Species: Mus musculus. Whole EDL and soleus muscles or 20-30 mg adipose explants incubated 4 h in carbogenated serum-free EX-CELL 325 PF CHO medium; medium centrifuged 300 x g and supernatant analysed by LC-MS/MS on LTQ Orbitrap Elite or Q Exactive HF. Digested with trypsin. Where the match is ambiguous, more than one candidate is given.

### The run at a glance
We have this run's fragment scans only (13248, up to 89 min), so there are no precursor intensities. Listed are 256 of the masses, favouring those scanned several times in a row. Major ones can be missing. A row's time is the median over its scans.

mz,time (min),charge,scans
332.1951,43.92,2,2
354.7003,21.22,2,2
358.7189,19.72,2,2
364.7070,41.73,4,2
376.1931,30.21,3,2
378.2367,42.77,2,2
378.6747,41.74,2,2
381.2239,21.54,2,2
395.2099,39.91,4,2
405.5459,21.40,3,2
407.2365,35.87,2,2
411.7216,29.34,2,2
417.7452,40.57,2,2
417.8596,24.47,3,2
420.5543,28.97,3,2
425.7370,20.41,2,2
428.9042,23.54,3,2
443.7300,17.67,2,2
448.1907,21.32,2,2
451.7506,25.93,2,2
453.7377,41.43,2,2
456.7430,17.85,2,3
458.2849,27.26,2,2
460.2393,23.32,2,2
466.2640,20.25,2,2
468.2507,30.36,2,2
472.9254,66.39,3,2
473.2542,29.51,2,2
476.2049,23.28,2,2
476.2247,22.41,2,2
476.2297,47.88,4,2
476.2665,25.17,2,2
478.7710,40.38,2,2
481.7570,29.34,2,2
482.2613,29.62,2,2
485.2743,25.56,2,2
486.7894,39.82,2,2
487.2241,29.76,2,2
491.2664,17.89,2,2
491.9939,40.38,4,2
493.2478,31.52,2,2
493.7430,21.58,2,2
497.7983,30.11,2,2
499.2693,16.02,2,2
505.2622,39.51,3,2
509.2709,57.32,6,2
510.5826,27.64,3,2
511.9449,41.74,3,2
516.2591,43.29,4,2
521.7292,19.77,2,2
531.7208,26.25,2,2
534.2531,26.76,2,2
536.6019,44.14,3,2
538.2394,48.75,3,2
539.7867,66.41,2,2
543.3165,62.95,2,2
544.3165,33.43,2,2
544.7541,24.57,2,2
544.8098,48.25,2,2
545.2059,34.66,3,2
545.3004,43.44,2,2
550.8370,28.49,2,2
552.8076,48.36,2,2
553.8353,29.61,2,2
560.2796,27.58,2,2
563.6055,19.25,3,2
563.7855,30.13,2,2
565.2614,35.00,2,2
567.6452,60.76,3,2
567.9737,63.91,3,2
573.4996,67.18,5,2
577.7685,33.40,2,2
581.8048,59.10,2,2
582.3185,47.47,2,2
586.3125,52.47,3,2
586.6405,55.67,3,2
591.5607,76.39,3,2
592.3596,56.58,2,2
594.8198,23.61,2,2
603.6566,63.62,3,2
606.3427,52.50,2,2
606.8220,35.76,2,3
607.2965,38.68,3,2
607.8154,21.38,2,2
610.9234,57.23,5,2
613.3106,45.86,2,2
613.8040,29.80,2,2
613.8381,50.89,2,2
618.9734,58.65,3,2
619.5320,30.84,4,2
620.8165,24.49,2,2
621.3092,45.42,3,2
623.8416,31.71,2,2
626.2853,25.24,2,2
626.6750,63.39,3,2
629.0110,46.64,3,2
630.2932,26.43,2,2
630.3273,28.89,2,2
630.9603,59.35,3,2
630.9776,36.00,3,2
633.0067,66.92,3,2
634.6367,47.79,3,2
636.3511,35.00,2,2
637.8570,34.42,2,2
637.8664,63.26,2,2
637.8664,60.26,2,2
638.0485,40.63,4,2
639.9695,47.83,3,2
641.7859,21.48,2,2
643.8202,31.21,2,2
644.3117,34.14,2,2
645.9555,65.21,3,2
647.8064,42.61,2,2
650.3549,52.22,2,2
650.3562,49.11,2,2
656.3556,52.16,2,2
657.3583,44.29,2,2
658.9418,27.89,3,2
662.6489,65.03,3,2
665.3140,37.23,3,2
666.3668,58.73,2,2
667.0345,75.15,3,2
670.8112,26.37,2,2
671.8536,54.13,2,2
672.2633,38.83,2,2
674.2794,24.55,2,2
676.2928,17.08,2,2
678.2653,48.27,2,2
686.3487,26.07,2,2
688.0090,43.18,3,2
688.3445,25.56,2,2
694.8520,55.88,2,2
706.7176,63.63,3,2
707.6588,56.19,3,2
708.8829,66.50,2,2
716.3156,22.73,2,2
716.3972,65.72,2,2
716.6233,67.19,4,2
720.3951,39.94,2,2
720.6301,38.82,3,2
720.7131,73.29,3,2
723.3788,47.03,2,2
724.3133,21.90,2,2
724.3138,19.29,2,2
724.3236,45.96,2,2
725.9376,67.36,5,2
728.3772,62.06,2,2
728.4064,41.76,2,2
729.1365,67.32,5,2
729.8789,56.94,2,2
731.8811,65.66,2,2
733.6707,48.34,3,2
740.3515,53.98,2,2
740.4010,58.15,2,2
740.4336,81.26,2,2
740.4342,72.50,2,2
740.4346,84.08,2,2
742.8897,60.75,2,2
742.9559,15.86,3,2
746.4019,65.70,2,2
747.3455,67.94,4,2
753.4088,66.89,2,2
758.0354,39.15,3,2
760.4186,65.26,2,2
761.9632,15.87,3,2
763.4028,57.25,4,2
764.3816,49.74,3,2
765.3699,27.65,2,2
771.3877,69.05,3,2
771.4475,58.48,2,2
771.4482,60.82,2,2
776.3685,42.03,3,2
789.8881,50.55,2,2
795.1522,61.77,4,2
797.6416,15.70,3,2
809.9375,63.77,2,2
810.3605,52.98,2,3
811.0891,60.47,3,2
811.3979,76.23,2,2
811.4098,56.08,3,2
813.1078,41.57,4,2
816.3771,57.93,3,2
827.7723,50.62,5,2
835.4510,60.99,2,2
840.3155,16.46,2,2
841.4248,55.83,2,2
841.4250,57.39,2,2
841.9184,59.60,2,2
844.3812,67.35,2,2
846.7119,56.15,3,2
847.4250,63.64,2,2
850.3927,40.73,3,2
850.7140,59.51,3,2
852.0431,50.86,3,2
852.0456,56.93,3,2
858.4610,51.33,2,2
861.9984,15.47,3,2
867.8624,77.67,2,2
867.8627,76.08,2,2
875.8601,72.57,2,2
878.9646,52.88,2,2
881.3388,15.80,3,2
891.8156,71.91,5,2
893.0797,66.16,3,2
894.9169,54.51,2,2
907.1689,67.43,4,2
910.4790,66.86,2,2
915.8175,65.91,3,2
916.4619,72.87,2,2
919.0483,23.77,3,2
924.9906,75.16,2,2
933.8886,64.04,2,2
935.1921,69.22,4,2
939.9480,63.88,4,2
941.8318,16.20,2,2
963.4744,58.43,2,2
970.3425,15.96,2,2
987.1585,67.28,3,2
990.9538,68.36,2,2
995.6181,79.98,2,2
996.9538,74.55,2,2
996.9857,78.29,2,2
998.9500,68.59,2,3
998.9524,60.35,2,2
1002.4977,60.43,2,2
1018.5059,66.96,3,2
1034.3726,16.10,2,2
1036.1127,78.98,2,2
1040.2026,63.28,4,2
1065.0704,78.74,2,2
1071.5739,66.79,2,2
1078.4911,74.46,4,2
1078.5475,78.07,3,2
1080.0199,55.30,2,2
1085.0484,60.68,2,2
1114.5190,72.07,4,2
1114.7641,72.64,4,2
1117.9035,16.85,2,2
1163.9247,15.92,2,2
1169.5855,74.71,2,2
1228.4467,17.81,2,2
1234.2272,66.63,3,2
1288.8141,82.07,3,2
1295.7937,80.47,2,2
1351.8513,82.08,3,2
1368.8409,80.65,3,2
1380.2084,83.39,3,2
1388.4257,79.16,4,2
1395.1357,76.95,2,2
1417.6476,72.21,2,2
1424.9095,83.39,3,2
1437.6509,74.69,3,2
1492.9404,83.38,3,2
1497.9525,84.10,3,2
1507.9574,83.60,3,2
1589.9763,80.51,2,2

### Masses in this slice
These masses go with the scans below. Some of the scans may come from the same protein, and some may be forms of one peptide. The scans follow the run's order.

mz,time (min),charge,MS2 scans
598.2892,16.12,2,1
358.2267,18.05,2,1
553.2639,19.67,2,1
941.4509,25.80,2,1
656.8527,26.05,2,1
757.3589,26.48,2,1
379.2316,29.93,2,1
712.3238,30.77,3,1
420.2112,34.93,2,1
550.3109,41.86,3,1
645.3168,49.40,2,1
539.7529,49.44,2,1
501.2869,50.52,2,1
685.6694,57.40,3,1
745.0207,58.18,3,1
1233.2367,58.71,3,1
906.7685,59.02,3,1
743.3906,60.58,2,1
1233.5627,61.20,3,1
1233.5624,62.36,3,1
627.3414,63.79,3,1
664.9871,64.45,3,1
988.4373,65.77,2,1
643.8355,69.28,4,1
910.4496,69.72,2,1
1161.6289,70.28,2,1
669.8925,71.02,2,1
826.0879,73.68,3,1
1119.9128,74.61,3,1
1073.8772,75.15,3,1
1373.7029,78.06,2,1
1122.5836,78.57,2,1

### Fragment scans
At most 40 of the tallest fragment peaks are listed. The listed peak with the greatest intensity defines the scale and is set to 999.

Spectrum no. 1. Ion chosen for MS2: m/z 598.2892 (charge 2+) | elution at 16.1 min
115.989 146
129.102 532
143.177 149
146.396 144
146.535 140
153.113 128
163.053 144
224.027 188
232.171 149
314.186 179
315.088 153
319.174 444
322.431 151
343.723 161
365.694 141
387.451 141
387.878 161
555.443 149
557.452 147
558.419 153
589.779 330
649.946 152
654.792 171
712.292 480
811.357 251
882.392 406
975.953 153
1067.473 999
Leading candidate: KGQAVDYDGSR
Posterior probability: 99%
Explained peaks: 314.186: b3, 319.174: y3, 589.779: precursor-NH3++, 712.292: y6, 811.357: y7, 882.392: y8, 1067.473: y10

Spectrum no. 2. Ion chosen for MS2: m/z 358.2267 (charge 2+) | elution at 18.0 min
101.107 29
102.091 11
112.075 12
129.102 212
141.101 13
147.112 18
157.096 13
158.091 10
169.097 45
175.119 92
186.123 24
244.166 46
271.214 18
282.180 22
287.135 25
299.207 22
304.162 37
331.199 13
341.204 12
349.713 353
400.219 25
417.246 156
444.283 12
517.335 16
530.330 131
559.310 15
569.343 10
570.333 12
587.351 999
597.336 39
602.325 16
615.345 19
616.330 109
Leading candidate: KGVVGQK
Posterior probability: 65%
Explained peaks: 101.107: a1, 129.102: y1-H2O, 147.112: y1, 157.096: int GV, 169.097: b2-NH3, 186.123: b2, 349.713: precursor-NH3++, 530.330: y5, 569.343: b6, 587.351: y6

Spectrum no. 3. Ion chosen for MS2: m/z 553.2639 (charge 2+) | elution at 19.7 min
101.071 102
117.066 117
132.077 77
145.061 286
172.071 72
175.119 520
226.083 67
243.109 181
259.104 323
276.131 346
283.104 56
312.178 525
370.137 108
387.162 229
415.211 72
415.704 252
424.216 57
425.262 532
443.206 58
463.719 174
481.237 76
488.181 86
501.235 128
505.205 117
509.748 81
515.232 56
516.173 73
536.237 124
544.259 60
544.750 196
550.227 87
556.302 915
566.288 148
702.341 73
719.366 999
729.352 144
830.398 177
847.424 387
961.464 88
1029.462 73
Leading candidate: SGNQYMLHR
Posterior probability: 99%
Explained peaks: 101.071: Q immonium, 117.066: a2, 145.061: b2, 172.071: int GN, 175.119: y1, 243.109: int NQ, 259.104: b3, 312.178: y2, 370.137: b4-NH3, 387.162: b4, 415.704: y6-NH3++, 424.216: y6++, 425.262: y3, 481.237: y7++, 501.235: y8-NH3++, 509.748: y8++, 544.259: precursor-H2O++, 544.750: precursor-NH3++, 550.227: b5, 556.302: y4, 702.341: y5-NH3, 719.366: y5, 830.398: y6-NH3, 847.424: y6, 961.464: y7

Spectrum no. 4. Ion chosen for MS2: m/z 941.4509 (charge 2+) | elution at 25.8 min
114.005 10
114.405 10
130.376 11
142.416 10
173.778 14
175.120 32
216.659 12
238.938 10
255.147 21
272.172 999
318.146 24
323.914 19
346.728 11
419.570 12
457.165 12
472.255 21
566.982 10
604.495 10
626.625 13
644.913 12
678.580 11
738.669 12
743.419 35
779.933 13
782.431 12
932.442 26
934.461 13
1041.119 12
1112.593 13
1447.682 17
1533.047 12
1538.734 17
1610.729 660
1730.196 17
Leading candidate: FSTVTGESGSADTVRDPR
Posterior probability: 60%
Explained peaks: 175.120: y1, 255.147: y2-NH3, 272.172: y2, 318.146: b3-H2O, 472.255: int DTVR, 743.419: y6, 932.442: precursor-H2O++, 1447.682: y14, 1610.729: b16

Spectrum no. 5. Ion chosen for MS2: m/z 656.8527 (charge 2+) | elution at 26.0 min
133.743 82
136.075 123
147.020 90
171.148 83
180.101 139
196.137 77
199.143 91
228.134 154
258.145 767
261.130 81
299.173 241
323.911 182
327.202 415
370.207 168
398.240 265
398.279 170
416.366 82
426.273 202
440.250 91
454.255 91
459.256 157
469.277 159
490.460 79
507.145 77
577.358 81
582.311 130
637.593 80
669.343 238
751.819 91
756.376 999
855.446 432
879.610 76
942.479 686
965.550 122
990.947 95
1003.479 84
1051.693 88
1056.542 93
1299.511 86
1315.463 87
Leading candidate: SGLLSVSSGAAAHR
Posterior probability: 99%
Explained peaks: 258.145: b3, 440.250: b5-H2O, 454.255: y4, 582.311: y6, 669.343: y7, 756.376: y8, 855.446: y9, 942.479: y10

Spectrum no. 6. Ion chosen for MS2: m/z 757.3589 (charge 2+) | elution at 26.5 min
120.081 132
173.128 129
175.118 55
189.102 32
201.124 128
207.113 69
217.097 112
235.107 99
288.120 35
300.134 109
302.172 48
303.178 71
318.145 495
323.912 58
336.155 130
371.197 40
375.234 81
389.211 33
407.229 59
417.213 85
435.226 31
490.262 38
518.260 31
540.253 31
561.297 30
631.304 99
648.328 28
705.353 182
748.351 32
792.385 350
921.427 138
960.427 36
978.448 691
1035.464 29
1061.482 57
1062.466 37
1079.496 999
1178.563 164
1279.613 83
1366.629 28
Leading candidate: FSTVTGESGSADTVR
Posterior probability: 99%
Explained peaks: 120.081: F immonium, 173.128: int TV-CO, 175.118: y1, 201.124: int TV, 207.113: a2, 217.097: b2-H2O, 235.107: b2, 288.120: int TGE, 302.172: int TVT, 318.145: b3-H2O, 336.155: b3, 375.234: y3, 407.229: a4, 417.213: b4-H2O, 435.226: b4, 490.262: y4, 518.260: b5-H2O, 540.253: y11++, 561.297: y5, 631.304: y6-NH3, 648.328: y6, 705.353: y7, 748.351: precursor-H2O++, 792.385: y8, 921.427: y9, 978.448: y10, 1061.482: y11-H2O, 1062.466: y11-NH3, 1079.496: y11, 1178.563: y12, 1279.613: y13

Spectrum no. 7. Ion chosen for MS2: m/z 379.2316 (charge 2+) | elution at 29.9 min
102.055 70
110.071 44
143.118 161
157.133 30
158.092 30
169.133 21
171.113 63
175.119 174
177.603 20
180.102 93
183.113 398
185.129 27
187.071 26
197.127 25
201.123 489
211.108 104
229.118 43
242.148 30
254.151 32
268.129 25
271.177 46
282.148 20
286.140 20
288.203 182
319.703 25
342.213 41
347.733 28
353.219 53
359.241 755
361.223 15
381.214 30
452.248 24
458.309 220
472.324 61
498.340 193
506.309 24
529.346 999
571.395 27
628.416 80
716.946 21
Leading candidate: EVGLAIR
Posterior probability: 99%
Explained peaks: 102.055: a1, 143.118: int GL-CO, 157.133: int LA-CO, 158.092: y1-NH3, 171.113: int GL, 175.119: y1, 185.129: int LA, 201.123: a2, 211.108: b2-H2O, 229.118: b2, 242.148: int GLA, 268.129: b3-H2O, 271.177: y2-NH3, 286.140: b3, 288.203: y2, 342.213: y3-NH3, 359.241: y3, 381.214: b4-H2O, 452.248: b5-H2O, 472.324: y4, 529.346: y5, 628.416: y6

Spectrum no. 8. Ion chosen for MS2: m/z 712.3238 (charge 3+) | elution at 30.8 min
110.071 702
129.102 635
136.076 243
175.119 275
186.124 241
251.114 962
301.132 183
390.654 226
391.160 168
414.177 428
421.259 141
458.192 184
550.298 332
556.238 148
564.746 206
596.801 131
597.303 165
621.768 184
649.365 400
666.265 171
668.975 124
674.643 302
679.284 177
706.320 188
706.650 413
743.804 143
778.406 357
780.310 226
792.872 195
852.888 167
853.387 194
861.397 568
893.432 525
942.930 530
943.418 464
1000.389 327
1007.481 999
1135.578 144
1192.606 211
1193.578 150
Leading candidate: [Acetyl]-AHYHDNYGKNDEVEFVR
Posterior probability: 99%
Explained peaks: 110.071: H immonium, 136.076: Y immonium, 175.119: y1, 186.124: int GK, 251.114: b2, 301.132: int HY, 390.654: b6++, 414.177: b3, 421.259: y3, 458.192: int NDEV, 550.298: y4, 556.238: b9-NH3++, 564.746: b9++, 596.801: y10++, 597.303: y10++ 13C, 621.768: b10++, 649.365: y5, 666.265: b5, 674.643: y16+++, 679.284: b11++, 706.320: precursor-H2O+++, 706.650: precursor-NH3+++, 743.804: b12++, 778.406: y6, 780.310: b6, 792.872: y13++, 852.888: y14-NH3++, 853.387: y14-NH3++ 13C, 861.397: y14++, 893.432: y7, 942.930: y15++, 1000.389: b8, 1007.481: y8, 1135.578: y9, 1192.606: y10

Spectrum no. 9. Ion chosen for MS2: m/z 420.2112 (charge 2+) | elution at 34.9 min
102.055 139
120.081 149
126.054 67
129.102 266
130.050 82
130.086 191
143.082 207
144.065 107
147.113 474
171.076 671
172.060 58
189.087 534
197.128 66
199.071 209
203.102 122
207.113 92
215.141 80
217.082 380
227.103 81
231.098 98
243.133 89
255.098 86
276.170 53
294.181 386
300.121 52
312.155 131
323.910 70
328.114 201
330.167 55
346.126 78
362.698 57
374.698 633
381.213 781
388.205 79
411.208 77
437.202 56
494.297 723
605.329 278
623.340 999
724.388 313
Leading candidate: DTESLFK
Posterior probability: 95%
Explained peaks: 102.055: E immonium, 120.081: F immonium, 129.102: y1-H2O, 130.086: y1-NH3, 147.113: y1, 189.087: a2, 199.071: b2-H2O, 203.102: int TE-CO, 217.082: b2, 231.098: int TE, 276.170: y2-H2O, 294.181: y2, 312.155: int ESL-H2O, 328.114: b3-H2O, 330.167: int ESL, 346.126: b3, 362.698: y6++, 411.208: precursor-H2O++, 494.297: y4, 605.329: y5-H2O, 623.340: y5, 724.388: y6

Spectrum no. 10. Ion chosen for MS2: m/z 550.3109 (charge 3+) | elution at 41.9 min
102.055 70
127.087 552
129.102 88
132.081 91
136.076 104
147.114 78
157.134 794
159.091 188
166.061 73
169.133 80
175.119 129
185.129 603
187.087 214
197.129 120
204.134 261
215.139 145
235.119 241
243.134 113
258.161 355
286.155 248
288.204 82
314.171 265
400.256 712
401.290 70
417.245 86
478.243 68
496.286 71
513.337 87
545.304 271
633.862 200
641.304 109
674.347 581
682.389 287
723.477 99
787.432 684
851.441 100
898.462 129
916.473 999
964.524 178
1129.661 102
Leading candidate: VWPHKDYPLIPVGK
Posterior probability: 99%
Explained peaks: 129.102: y1-H2O, 136.076: Y immonium, 147.114: y1, 159.091: W immonium, 204.134: y2, 258.161: a2, 286.155: b2, 400.256: y4, 478.243: int PHKD, 513.337: y5, 633.862: y11++, 641.304: int PHKDY, 682.389: y12++, 723.477: y7, 1129.661: y10
Probable second peptide in the scan: ALELEQELR, charge 2, m/z 550.80; its peaks: 175.119: y1, 185.129: b2, 288.204: y2, 314.171: b3, 417.245: y3, 545.304: y4, 674.347: y5, 787.432: y6, 916.473: y7

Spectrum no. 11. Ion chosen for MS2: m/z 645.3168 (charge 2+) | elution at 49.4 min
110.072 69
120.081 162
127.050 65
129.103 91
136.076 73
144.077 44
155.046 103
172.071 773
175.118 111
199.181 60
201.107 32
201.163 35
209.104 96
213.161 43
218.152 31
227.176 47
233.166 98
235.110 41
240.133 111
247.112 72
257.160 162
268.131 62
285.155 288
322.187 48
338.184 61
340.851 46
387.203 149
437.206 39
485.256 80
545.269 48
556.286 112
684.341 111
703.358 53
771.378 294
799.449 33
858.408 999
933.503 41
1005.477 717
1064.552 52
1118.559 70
Leading candidate: GNLFSSQAFYR
Posterior probability: 99%
Explained peaks: 120.081: F immonium, 136.076: Y immonium, 144.077: a2, 155.046: b2-NH3, 172.071: b2, 175.118: y1, 257.160: a3, 268.131: b3-NH3, 285.155: b3, 338.184: y2, 556.286: y4, 684.341: y5, 771.378: y6, 858.408: y7, 1005.477: y8, 1118.559: y9

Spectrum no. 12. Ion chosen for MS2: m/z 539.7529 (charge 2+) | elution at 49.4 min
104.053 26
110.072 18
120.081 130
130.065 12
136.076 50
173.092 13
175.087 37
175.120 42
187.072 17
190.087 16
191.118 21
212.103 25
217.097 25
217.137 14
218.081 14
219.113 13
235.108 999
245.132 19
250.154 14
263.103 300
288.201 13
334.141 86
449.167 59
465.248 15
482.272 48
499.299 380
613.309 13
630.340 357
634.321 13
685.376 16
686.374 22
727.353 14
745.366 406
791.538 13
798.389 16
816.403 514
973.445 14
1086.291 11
Leading candidate: DFADMPNLR
Posterior probability: 99%
Explained peaks: 104.053: M immonium, 120.081: F immonium, 175.120: y1, 187.072: int AD, 191.118: int FA-CO, 212.103: int PN, 219.113: int FA, 235.108: a2, 250.154: y4++, 263.103: b2, 288.201: y2, 334.141: b3, 449.167: b4, 482.272: y4-NH3, 499.299: y4, 613.309: y5-NH3, 630.340: y5, 727.353: y6-H2O, 745.366: y6, 798.389: y7-H2O, 816.403: y7

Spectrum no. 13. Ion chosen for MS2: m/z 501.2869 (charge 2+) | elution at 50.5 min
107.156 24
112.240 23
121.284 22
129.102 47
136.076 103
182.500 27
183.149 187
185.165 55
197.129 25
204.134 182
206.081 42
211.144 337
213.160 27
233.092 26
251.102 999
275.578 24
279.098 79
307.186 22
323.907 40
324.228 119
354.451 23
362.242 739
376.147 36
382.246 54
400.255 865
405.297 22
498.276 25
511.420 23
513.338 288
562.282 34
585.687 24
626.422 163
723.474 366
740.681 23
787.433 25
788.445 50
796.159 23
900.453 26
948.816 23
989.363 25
Compared with scan 10, this peptide measures about 647.35 Da lighter. The peaks in common include that scan's y2, y4, y5 and y7.
Leading candidate: DYPLIPVGK
Posterior probability: 99%
Explained peaks: 129.102: y1-H2O, 136.076: Y immonium, 183.149: int PL-CO, 197.129: int PV, 204.134: y2, 211.144: int PL, 251.102: a2, 279.098: b2, 324.228: int PLI, 362.242: y7++, 376.147: b3, 382.246: y4-H2O, 400.255: y4, 513.338: y5, 626.422: y6, 723.474: y7

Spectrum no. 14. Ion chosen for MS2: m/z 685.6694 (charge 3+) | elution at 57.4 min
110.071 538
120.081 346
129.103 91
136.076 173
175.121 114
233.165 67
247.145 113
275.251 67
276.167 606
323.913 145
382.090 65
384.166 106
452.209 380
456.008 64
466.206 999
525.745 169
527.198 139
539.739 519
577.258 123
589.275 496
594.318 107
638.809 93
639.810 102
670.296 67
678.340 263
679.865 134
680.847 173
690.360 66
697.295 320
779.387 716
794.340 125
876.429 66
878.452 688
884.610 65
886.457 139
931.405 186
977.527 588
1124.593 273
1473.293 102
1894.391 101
Leading candidate: [Gln->pyro-Glu]-QYHDGLPHFVVTSISDTR
Posterior probability: 99%
Explained peaks: 110.071: H immonium, 120.081: F immonium, 136.076: Y immonium, 175.121: y1, 247.145: int FV, 276.167: y2, 384.166: a3, 466.206: b8++, 539.739: b9++, 589.275: b10++, 638.809: b11++, 678.340: y6, 679.865: y12++, 697.295: b6, 779.387: y7, 794.340: b7, 878.452: y8, 931.405: b8, 977.527: y9, 1124.593: y10

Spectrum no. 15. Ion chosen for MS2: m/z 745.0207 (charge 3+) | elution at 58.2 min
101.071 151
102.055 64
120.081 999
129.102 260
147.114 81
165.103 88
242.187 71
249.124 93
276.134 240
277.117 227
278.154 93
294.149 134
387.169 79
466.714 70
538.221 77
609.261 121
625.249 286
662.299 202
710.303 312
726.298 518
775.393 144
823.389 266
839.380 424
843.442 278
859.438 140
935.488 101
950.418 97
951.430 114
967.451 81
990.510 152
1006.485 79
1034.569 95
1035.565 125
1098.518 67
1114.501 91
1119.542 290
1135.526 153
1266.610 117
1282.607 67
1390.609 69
Leading candidate: IKENMQVFEFQLTSEDM[Oxidation]K
Posterior probability: 99%
Explained peaks: 101.071: Q immonium, 102.055: E immonium, 120.081: F immonium, 129.102: y1-H2O, 147.114: y1, 242.187: b2, 276.134: int FQ, 277.117: y2-NH3, 294.149: y2, 538.221: y4, 625.249: y5, 662.299: y6-CH4SO, 726.298: y6, 839.380: y7, 843.442: b7, 950.418: y8-NH3, 967.451: y8, 990.510: b8, 1114.501: y9, 1119.542: b9, 1266.610: b10, 1390.609: y11

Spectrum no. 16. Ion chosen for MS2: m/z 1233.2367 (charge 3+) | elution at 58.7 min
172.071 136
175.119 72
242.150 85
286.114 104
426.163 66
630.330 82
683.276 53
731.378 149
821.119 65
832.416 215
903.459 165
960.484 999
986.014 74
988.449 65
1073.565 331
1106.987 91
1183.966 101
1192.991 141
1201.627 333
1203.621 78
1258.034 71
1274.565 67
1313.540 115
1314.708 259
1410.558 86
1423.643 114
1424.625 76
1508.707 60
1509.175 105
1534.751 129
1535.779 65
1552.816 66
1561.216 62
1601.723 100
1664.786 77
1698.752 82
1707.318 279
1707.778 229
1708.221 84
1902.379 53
Leading candidate: NGNPNGEGLPHWPEYDEQEGYLQIGATTQQAQR
Posterior probability: 90%
Explained peaks: 172.071: b2, 175.119: y1, 242.150: int LQ, 286.114: b3, 630.330: y5, 683.276: b7, 731.378: y6, 832.416: y7, 903.459: y8, 960.484: y9, 1073.565: y10, 1201.627: y11, 1314.708: y12, 1424.625: b26-H2O++

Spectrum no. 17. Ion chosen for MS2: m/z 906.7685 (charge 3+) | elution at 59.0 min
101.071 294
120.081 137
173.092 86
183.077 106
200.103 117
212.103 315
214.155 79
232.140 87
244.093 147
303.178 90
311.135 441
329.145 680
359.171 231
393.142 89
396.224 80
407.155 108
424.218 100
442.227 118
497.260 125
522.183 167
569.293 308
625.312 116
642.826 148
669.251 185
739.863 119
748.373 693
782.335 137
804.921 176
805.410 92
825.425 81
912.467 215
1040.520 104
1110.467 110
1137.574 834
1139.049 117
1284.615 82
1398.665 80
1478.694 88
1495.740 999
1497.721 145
Leading candidate: EAQIFDYNEIPNFPQSTVQGHAGR
Posterior probability: 99%
Explained peaks: 101.071: Q immonium, 120.081: F immonium, 173.092: a2, 183.077: b2-H2O, 200.103: int AQ, 212.103: int PN, 232.140: y2, 244.093: int NE, 303.178: y3, 311.135: b3-H2O, 329.145: b3, 359.171: int PNF, 393.142: int DYN, 407.155: int YNE, 424.218: b4-H2O, 442.227: b4, 497.260: y5, 522.183: int DYNE, 569.293: y11++, 625.312: y6, 642.826: y12++, 739.863: y14-NH3++, 748.373: y14++, 804.921: y15++, 825.425: y8, 912.467: y9, 1040.520: y10, 1110.467: b9, 1137.574: y11, 1139.049: y20++, 1398.665: y13, 1478.694: y14-NH3, 1495.740: y14

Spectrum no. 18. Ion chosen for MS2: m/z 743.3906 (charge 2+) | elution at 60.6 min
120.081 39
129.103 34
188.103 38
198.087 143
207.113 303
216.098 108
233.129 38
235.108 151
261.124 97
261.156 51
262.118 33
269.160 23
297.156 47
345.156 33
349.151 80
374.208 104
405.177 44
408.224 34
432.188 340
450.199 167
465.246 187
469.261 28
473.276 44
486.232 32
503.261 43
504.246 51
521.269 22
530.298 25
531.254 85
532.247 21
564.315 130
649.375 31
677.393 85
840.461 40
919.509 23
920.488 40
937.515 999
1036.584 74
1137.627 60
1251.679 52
Leading candidate: SFNTVPYIVGFNK
Posterior probability: 99%
Explained peaks: 120.081: F immonium, 129.103: y1-H2O, 188.103: int NT-CO, 198.087: int NT-H2O, 207.113: a2, 216.098: int NT, 233.129: int PY-CO, 235.108: b2, 261.124: int PY, 261.156: y2, 262.118: int FN, 349.151: b3, 374.208: int PYI, 408.224: y3, 432.188: b4-H2O, 450.199: b4, 465.246: y4, 469.261: y8++, 473.276: int VPYI, 530.298: int PYIVG, 531.254: b5-H2O, 564.315: y5, 677.393: y6, 840.461: y7, 920.488: y8-NH3, 937.515: y8, 1036.584: y9, 1137.627: y10, 1251.679: y11

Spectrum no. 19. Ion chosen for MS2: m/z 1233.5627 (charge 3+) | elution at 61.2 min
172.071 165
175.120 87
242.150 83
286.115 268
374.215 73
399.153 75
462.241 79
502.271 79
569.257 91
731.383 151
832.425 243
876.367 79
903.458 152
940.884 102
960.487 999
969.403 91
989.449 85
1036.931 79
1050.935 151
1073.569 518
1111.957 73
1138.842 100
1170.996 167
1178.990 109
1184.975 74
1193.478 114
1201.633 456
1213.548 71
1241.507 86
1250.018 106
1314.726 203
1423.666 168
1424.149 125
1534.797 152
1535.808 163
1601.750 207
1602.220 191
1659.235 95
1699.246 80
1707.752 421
Against scan 16, the neutral mass is about 0.98 Da heavier. Shared peaks include that scan's y1, y6, y7, y8, y9, y10, y11 and y12.
Leading candidate: NGNPNGEGLPHWPEYDEQ[Deamidated]EGYLQIGATTQQAQR
Posterior probability: 75%
Next best: NGNPN[Deamidated]GEGLPHWPEYDEQEGYLQIGATTQQAQR (15%)
Explained peaks, taking the likeliest candidate: 172.071: b2, 175.120: y1, 242.150: int LQ, 286.115: b3, 374.215: y3, 502.271: y4, 731.383: y6, 832.425: y7, 903.458: y8, 960.487: y9, 1073.569: y10, 1201.633: y11, 1213.548: y21++, 1314.726: y12, 1423.666: y24++, 1534.797: y14, 1535.808: y14 13C, 1601.750: y28++

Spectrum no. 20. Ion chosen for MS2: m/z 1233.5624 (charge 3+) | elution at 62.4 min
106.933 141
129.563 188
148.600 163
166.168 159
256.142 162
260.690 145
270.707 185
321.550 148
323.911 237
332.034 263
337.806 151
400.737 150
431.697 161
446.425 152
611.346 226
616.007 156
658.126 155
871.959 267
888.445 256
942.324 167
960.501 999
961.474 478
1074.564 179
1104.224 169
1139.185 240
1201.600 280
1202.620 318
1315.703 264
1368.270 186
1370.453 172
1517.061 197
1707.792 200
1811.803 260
Leading candidate: NGNPNGEGLPHWPEYDEQEGYLQIGATTQ[Deamidated]QAQR
Posterior probability: 20%
Next best: NGNPNGEGLPHWPEYDEQEGYLQIGATTQQAQ[Deamidated]R (20%); NGNPNGEGLPHWPEYDEQEGYLQIGATTQQ[Deamidated]AQR (20%)
Explained peaks, taking the likeliest candidate: 888.445: y16-NH3++, 961.474: y9, 1074.564: y10, 1202.620: y11, 1315.703: y12

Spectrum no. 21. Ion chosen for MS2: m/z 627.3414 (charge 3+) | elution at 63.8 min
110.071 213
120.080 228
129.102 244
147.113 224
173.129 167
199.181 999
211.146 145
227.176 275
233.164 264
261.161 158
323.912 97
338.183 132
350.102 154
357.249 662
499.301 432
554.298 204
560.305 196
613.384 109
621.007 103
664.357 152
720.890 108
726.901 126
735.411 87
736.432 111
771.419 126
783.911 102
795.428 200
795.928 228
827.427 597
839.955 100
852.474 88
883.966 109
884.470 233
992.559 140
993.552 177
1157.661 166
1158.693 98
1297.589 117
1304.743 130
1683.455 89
Leading candidate: ILSDM[Oxidation]FSTEKEILPLK
Posterior probability: 99%
Explained peaks: 120.080: F immonium, 129.102: y1-H2O, 147.113: y1, 199.181: a2, 211.146: int LP, 227.176: b2, 350.102: int SDM[Oxidation], 357.249: y3, 783.911: y13++, 795.428: y14-CH4SO++, 795.928: y14-CH4SO++ 13C, 827.427: y14++, 883.966: y15++, 1157.661: y10, 1297.589: b11, 1304.743: y11

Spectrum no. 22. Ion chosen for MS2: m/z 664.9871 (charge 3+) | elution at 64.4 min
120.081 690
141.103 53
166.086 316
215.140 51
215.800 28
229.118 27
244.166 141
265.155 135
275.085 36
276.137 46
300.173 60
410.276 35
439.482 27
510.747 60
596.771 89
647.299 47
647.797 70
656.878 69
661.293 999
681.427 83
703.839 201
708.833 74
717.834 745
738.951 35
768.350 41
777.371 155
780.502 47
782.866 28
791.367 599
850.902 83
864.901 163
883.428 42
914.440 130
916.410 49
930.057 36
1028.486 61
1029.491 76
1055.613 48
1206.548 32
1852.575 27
Leading candidate: RPQTVEGDHGDEIFFVF
Posterior probability: 99%
Explained peaks: 120.081: F immonium, 166.086: y1, 229.118: int VE, 265.155: y2, 510.747: b9++, 596.771: b11++, 661.293: b12++, 708.833: b13-H2O++, 717.834: b13++, 791.367: b14++, 864.901: b15++, 883.428: b8, 914.440: b16++

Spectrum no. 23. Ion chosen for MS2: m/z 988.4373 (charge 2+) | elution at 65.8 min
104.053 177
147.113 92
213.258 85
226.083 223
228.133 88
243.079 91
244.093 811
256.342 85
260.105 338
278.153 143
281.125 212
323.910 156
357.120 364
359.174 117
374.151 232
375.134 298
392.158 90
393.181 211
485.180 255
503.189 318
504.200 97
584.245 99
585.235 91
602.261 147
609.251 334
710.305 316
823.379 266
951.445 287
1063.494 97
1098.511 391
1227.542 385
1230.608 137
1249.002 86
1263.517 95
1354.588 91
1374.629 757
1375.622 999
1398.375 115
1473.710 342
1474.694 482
Leading candidate: ENMQVFEFQLTSEDMK
Posterior probability: 90%
Explained peaks: 104.053: M immonium, 147.113: y1, 226.083: b2-H2O, 228.133: int QV, 244.093: b2, 260.105: int MQ, 278.153: y2, 357.120: b3-H2O, 359.174: int MQV, 374.151: int NMQ, 375.134: b3, 393.181: y3, 485.180: b4-H2O, 503.189: b4, 584.245: b5-H2O, 585.235: b5-NH3, 602.261: b5, 609.251: y5, 710.305: y6, 823.379: y7, 951.445: y8, 1098.511: y9, 1227.542: y10, 1374.629: y11, 1375.622: y11 13C, 1473.710: y12

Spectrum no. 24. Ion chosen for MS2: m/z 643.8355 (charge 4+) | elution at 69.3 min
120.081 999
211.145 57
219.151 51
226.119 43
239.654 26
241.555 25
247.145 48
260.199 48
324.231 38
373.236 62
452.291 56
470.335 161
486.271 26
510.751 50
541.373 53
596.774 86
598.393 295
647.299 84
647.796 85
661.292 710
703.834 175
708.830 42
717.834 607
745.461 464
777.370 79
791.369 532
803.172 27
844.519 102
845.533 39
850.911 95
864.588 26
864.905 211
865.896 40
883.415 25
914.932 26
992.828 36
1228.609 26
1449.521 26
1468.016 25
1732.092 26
Against scan 22, this peptide measures about 579.37 Da heavier. Shared peaks include that scan's b9++, b11++, b12++, b13++, b14++ and b15++. Moved by the same mass: scan 22's y1 to 745.461 (y7 here), y2 to 844.519 (y8 here).
Leading candidate: RPQTVEGDHGDEIFFVFGAPLLK
Posterior probability: 99%
Explained peaks: 120.081: F immonium, 211.145: int PL, 219.151: int FV-CO, 226.119: int PQ, 247.145: int FV, 260.199: y2, 324.231: int PLL, 373.236: y7++, 470.335: y4, 510.751: b9++, 541.373: y5, 596.774: b11++, 598.393: y6, 661.292: b12++, 708.830: b13-H2O++, 717.834: b13++, 745.461: y7, 791.369: b14++, 844.519: y8, 864.905: b15++

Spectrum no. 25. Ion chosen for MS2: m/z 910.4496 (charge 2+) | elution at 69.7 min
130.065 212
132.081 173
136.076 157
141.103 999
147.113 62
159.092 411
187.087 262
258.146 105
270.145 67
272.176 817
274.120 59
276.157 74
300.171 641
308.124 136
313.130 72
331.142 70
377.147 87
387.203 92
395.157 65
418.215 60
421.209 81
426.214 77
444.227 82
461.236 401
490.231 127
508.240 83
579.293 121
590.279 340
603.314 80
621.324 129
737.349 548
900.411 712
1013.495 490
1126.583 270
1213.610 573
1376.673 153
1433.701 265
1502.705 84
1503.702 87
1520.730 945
Leading candidate: LWSGYSLLYFEGQEK
Posterior probability: 99%
Explained peaks: 136.076: Y immonium, 147.113: y1, 159.092: W immonium, 258.146: y2-H2O, 272.176: a2, 274.120: int WS, 276.157: y2, 300.171: b2, 308.124: int SGY, 313.130: int WSG-H2O, 331.142: int WSG, 387.203: b3, 395.157: int SGYS, 421.209: int GYSL, 426.214: b4-H2O, 444.227: b4, 461.236: y4, 590.279: y5, 737.349: y6, 900.411: y7, 1013.495: y8, 1126.583: y9, 1213.610: y10, 1376.673: y11, 1433.701: y12, 1503.702: y13-NH3, 1520.730: y13

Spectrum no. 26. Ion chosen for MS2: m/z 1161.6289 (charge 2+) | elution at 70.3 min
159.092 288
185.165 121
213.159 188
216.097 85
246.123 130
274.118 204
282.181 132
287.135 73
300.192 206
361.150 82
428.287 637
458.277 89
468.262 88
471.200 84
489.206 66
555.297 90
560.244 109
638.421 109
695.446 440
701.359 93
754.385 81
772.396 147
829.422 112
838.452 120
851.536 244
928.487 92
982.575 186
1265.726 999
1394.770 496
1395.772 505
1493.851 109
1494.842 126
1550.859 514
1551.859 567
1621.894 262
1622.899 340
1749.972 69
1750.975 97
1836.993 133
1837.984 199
Leading candidate: IVSWSQAGVEPSVMGVGPIPAIK
Posterior probability: 99%
Explained peaks: 159.092: W immonium, 185.165: a2, 213.159: b2, 216.097: int SQ, 246.123: int SW-CO, 274.118: int SW, 282.181: b3-H2O, 287.135: int SQA, 300.192: b3, 361.150: int SWS, 428.287: y4, 468.262: b4-H2O, 489.206: int SWSQ, 555.297: b5-H2O, 638.421: y6, 695.446: y7, 701.359: b6, 754.385: b7-H2O, 772.396: b7, 829.422: b8, 851.536: y9, 928.487: b9, 982.575: y10, 1265.726: y13, 1394.770: y14, 1395.772: y14 13C, 1493.851: y15, 1494.842: y15 13C, 1550.859: y16, 1551.859: y16 13C, 1621.894: y17, 1622.899: y17 13C, 1749.972: y18, 1750.975: y18 13C, 1836.993: y19, 1837.984: y19 13C

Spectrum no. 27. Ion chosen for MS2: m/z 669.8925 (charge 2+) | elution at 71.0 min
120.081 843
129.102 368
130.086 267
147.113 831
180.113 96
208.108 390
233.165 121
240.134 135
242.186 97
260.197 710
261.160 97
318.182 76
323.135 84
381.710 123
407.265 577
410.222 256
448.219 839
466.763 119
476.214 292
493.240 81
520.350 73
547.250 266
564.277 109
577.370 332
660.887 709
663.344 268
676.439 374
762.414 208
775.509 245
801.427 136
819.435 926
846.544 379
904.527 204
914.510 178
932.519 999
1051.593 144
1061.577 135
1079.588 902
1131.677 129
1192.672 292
Leading candidate: KLPDHIEVFLK
Posterior probability: 90%
Explained peaks: 120.081: F immonium, 129.102: y1-H2O, 130.086: y1-NH3, 147.113: y1, 233.165: int FL-CO, 242.186: b2, 260.197: y2, 261.160: int FL, 407.265: y3, 466.763: b8++, 660.887: precursor-H2O++, 904.527: a8, 914.510: b8-H2O, 932.519: b8, 1051.593: a9, 1061.577: b9-H2O, 1079.588: b9, 1192.672: b10

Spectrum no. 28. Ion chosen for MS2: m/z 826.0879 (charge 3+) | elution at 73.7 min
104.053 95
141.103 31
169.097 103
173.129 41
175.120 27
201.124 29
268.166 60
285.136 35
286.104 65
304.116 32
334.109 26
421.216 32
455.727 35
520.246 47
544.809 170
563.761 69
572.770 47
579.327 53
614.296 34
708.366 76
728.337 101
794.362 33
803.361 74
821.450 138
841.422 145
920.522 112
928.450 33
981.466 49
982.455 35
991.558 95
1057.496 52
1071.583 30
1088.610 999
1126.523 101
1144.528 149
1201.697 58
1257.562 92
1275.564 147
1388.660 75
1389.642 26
Leading candidate: FHSELNISESMIPAVIEQYLR
Posterior probability: 99%
Explained peaks: 104.053: M immonium, 141.103: int PA-CO, 169.097: int PA, 173.129: int IS-CO, 175.120: y1, 201.124: int IS, 268.166: int PAV, 285.136: b2, 286.104: int SES-H2O, 304.116: int SES, 421.216: b7++, 455.727: b8-H2O++, 520.246: b9-H2O++, 544.809: y9++, 563.761: b10-H2O++, 572.770: b10++, 579.327: y4, 614.296: b5, 708.366: y5, 728.337: b6, 821.450: y6, 841.422: b7, 920.522: y7, 928.450: b8, 991.558: y8, 1057.496: b9, 1071.583: y9-NH3, 1088.610: y9, 1126.523: b10-H2O, 1144.528: b10, 1201.697: y10, 1257.562: b11-H2O, 1275.564: b11, 1388.660: b12

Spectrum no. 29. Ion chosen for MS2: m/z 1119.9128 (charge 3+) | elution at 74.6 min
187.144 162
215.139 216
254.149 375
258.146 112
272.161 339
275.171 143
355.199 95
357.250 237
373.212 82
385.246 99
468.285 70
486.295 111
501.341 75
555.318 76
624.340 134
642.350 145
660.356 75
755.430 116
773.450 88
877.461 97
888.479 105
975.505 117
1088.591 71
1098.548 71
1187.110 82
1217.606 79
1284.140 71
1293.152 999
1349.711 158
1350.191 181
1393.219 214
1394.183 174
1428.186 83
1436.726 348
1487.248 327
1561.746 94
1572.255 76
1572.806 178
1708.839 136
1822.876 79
Leading candidate: LTGLTSSIPDMILGHLFSQEELSGNSELIQK
Posterior probability: 99%
Explained peaks: 187.144: a2, 215.139: b2, 254.149: b3-H2O, 258.146: y2-NH3, 272.161: b3, 275.171: y2, 357.250: a4, 373.212: int TGLT, 385.246: b4, 468.285: b5-H2O, 486.295: b5, 501.341: y4, 555.318: b6-H2O, 642.350: b7-H2O, 660.356: b7, 755.430: b8-H2O, 888.479: y8, 975.505: y9, 1088.591: y10, 1098.548: b11-H2O, 1187.110: y21++, 1284.140: y23-H2O++, 1293.152: y23++, 1393.219: y25++, 1436.726: y26++, 1487.248: y27++, 1708.839: y15

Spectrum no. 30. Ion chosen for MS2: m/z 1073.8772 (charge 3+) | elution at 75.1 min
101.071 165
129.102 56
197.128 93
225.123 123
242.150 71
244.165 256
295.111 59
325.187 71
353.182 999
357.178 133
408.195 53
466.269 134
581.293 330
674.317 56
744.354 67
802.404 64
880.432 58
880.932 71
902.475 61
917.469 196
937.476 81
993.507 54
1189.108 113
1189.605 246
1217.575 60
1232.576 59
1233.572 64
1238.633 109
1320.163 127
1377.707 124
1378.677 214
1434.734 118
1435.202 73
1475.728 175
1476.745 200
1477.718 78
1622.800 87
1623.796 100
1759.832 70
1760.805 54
Leading candidate: [Gln->pyro-Glu]-QLQLDYVDLYLIHFPMAMKPGENYLPK
Posterior probability: 99%
Explained peaks: 101.071: Q immonium, 129.102: y1-H2O, 197.128: a2, 225.123: b2, 242.150: int LQ, 244.165: y2, 325.187: a3, 353.182: b3, 357.178: int QLD, 466.269: b4, 581.293: b5, 744.354: b6, 802.404: y7-H2O, 880.432: y15++, 880.932: y15++ 13C, 917.469: y8, 993.507: y17++, 1189.108: y20++, 1189.605: y20++ 13C, 1217.575: b10-NH3, 1238.633: y21++, 1320.163: y22++, 1377.707: y23++, 1378.677: y12, 1475.728: y13, 1622.800: y14, 1623.796: y14 13C, 1759.832: y15

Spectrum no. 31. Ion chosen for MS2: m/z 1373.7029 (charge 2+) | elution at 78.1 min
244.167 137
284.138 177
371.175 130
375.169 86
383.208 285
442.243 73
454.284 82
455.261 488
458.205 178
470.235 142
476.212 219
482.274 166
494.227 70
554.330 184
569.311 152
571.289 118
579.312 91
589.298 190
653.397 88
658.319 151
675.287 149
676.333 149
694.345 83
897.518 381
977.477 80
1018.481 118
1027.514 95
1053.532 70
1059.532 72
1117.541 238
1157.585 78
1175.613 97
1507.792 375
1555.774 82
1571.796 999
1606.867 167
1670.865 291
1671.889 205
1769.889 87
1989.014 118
Leading candidate: SFGTTISPWVVPMDALM[Oxidation]PFVVPNPK
Posterior probability: 60%
Next best: SFGTTISPWVVPM[Oxidation]DALMPFVVPNPK (30%)
Explained peaks, taking the likeliest candidate: 244.167: y2, 284.138: int PW, 371.175: int SPW, 375.169: b4-H2O, 383.208: int PWV, 455.261: y4, 476.212: b5-H2O, 482.274: int PWVV, 494.227: b5, 554.330: y5, 589.298: b6-H2O, 653.397: y6, 675.287: int PMDALM[Oxidation], 676.333: b7-H2O, 694.345: b7, 897.518: y8, 977.477: b9, 1027.514: y9-NH3, 1157.585: b11-H2O, 1175.613: b11, 1507.792: y14-CH4SO, 1571.796: y14, 1606.867: y15-CH4SO, 1670.865: y15

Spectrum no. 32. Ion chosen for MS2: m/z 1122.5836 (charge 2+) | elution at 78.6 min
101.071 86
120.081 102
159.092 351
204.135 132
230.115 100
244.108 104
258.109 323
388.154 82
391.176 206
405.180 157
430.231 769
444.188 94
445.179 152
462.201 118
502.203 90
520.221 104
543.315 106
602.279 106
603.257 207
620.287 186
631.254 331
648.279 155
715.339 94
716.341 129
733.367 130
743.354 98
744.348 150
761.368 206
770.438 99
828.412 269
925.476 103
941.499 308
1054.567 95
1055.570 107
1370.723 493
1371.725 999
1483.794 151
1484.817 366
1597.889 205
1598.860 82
Leading candidate: QEFGWIIPMMLQNLLPEGK
Posterior probability: 99%
Explained peaks: 101.071: a1, 120.081: F immonium, 159.092: W immonium, 204.135: y2, 230.115: a2, 244.108: int GW, 258.109: b2, 388.154: b3-NH3, 391.176: int FGW, 405.180: b3, 430.231: y4, 444.188: b4-H2O, 462.201: b4, 520.221: int EFGW, 543.315: y5, 620.287: a5, 631.254: b5-NH3, 648.279: b5, 733.367: a6, 743.354: b6-H2O, 761.368: b6, 770.438: y7, 1370.723: y12, 1483.794: y13

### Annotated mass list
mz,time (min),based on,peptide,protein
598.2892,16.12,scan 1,KGQAVDYDGSR,Pdia4
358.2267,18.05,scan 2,KGVVGQK (uncertain),"Col4a2, if the peptide is right"
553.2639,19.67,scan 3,SGNQYMLHR,Kng1
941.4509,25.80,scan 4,FSTVTGESGSADTVRDPR (uncertain),"Cat, if the peptide is right"
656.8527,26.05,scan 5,SGLLSVSSGAAAHR,Lama4
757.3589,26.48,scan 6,FSTVTGESGSADTVR,Cat
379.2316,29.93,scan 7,EVGLAIR,Akr1c6 (or a close relative)
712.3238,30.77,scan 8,[Acetyl]-AHYHDNYGKNDEVEFVR,Uox
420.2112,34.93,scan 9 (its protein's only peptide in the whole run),DTESLFK,Iffo1 (rests on one peptide)
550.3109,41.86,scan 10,VWPHKDYPLIPVGK,Cat
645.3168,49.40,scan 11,GNLFSSQAFYR,Baat
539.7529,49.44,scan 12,DFADMPNLR,Ogn
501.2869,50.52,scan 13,DYPLIPVGK,Cat
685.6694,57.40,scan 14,[Gln->pyro-Glu]-QYHDGLPHFVVTSISDTR,Lama4
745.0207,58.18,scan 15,IKENMQVFEFQLTSEDM[Oxidation]K,Akr1c6
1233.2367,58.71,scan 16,NGNPNGEGLPHWPEYDEQEGYLQIGATTQQAQR,Ces1c
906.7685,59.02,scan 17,EAQIFDYNEIPNFPQSTVQGHAGR,Pnp
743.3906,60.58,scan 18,SFNTVPYIVGFNK,Ces1c
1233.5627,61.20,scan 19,NGNPNGEGLPHWPEYDEQ[Deamidated]EGYLQIGATTQQAQR (site uncertain),Ces1c
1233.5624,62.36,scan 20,NGNPNGEGLPHWPEYDEQEGYLQIGATTQ[Deamidated]QAQR (only a guess),"Ces1c, if the peptide is right"
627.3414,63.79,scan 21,ILSDM[Oxidation]FSTEKEILPLK,Ces1c
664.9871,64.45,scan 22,RPQTVEGDHGDEIFFVF,Ces1c
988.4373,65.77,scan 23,ENMQVFEFQLTSEDMK,Akr1c6
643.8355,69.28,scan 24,RPQTVEGDHGDEIFFVFGAPLLK,Ces1c
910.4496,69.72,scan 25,LWSGYSLLYFEGQEK,Col4a2
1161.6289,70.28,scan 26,IVSWSQAGVEPSVMGVGPIPAIK,Acat2
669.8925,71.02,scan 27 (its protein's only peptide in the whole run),KLPDHIEVFLK,Alms1 (rests on one peptide)
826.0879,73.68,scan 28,FHSELNISESMIPAVIEQYLR,Ces1c
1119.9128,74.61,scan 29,LTGLTSSIPDMILGHLFSQEELSGNSELIQK,Ndrg2
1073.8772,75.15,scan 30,[Gln->pyro-Glu]-QLQLDYVDLYLIHFPMAMKPGENYLPK,Akr1c6
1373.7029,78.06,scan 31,SFGTTISPWVVPMDALM[Oxidation]PFVVPNPK (site uncertain),Fah
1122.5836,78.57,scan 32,QEFGWIIPMMLQNLLPEGK,Ces1c

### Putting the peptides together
- Scans 5 and 14: 2 peptides of Laminin subunit alpha-4 (Lama4, P97927). These scans cover residues 289-302 and 1301-1318 of its 1816 residues.
- Scans 6, 10 and 13: 3 peptides of Catalase (Cat, P24270). These scans cover residues 113-127 and 302-315 of its 527 residues. Scan 4 may belong here too.
- Scans 7, 15, 23 and 30: 4 peptides of Estradiol 17 beta-dehydrogenase 5 (Akr1c6, P70694). These scans cover residues 60-66, 105-131 and 277-294 of its 323 residues. 1 of the peptides could also come from a close relative.
- Scans 16, 18, 19, 21, 22, 24, 28 and 32: 7 peptides of Carboxylesterase 1C (Ces1c, P23953). These scans cover residues 96-111, 328-359, 372-392, 447-469 and 493-525 of its 554 residues. Scan 20 may belong here too.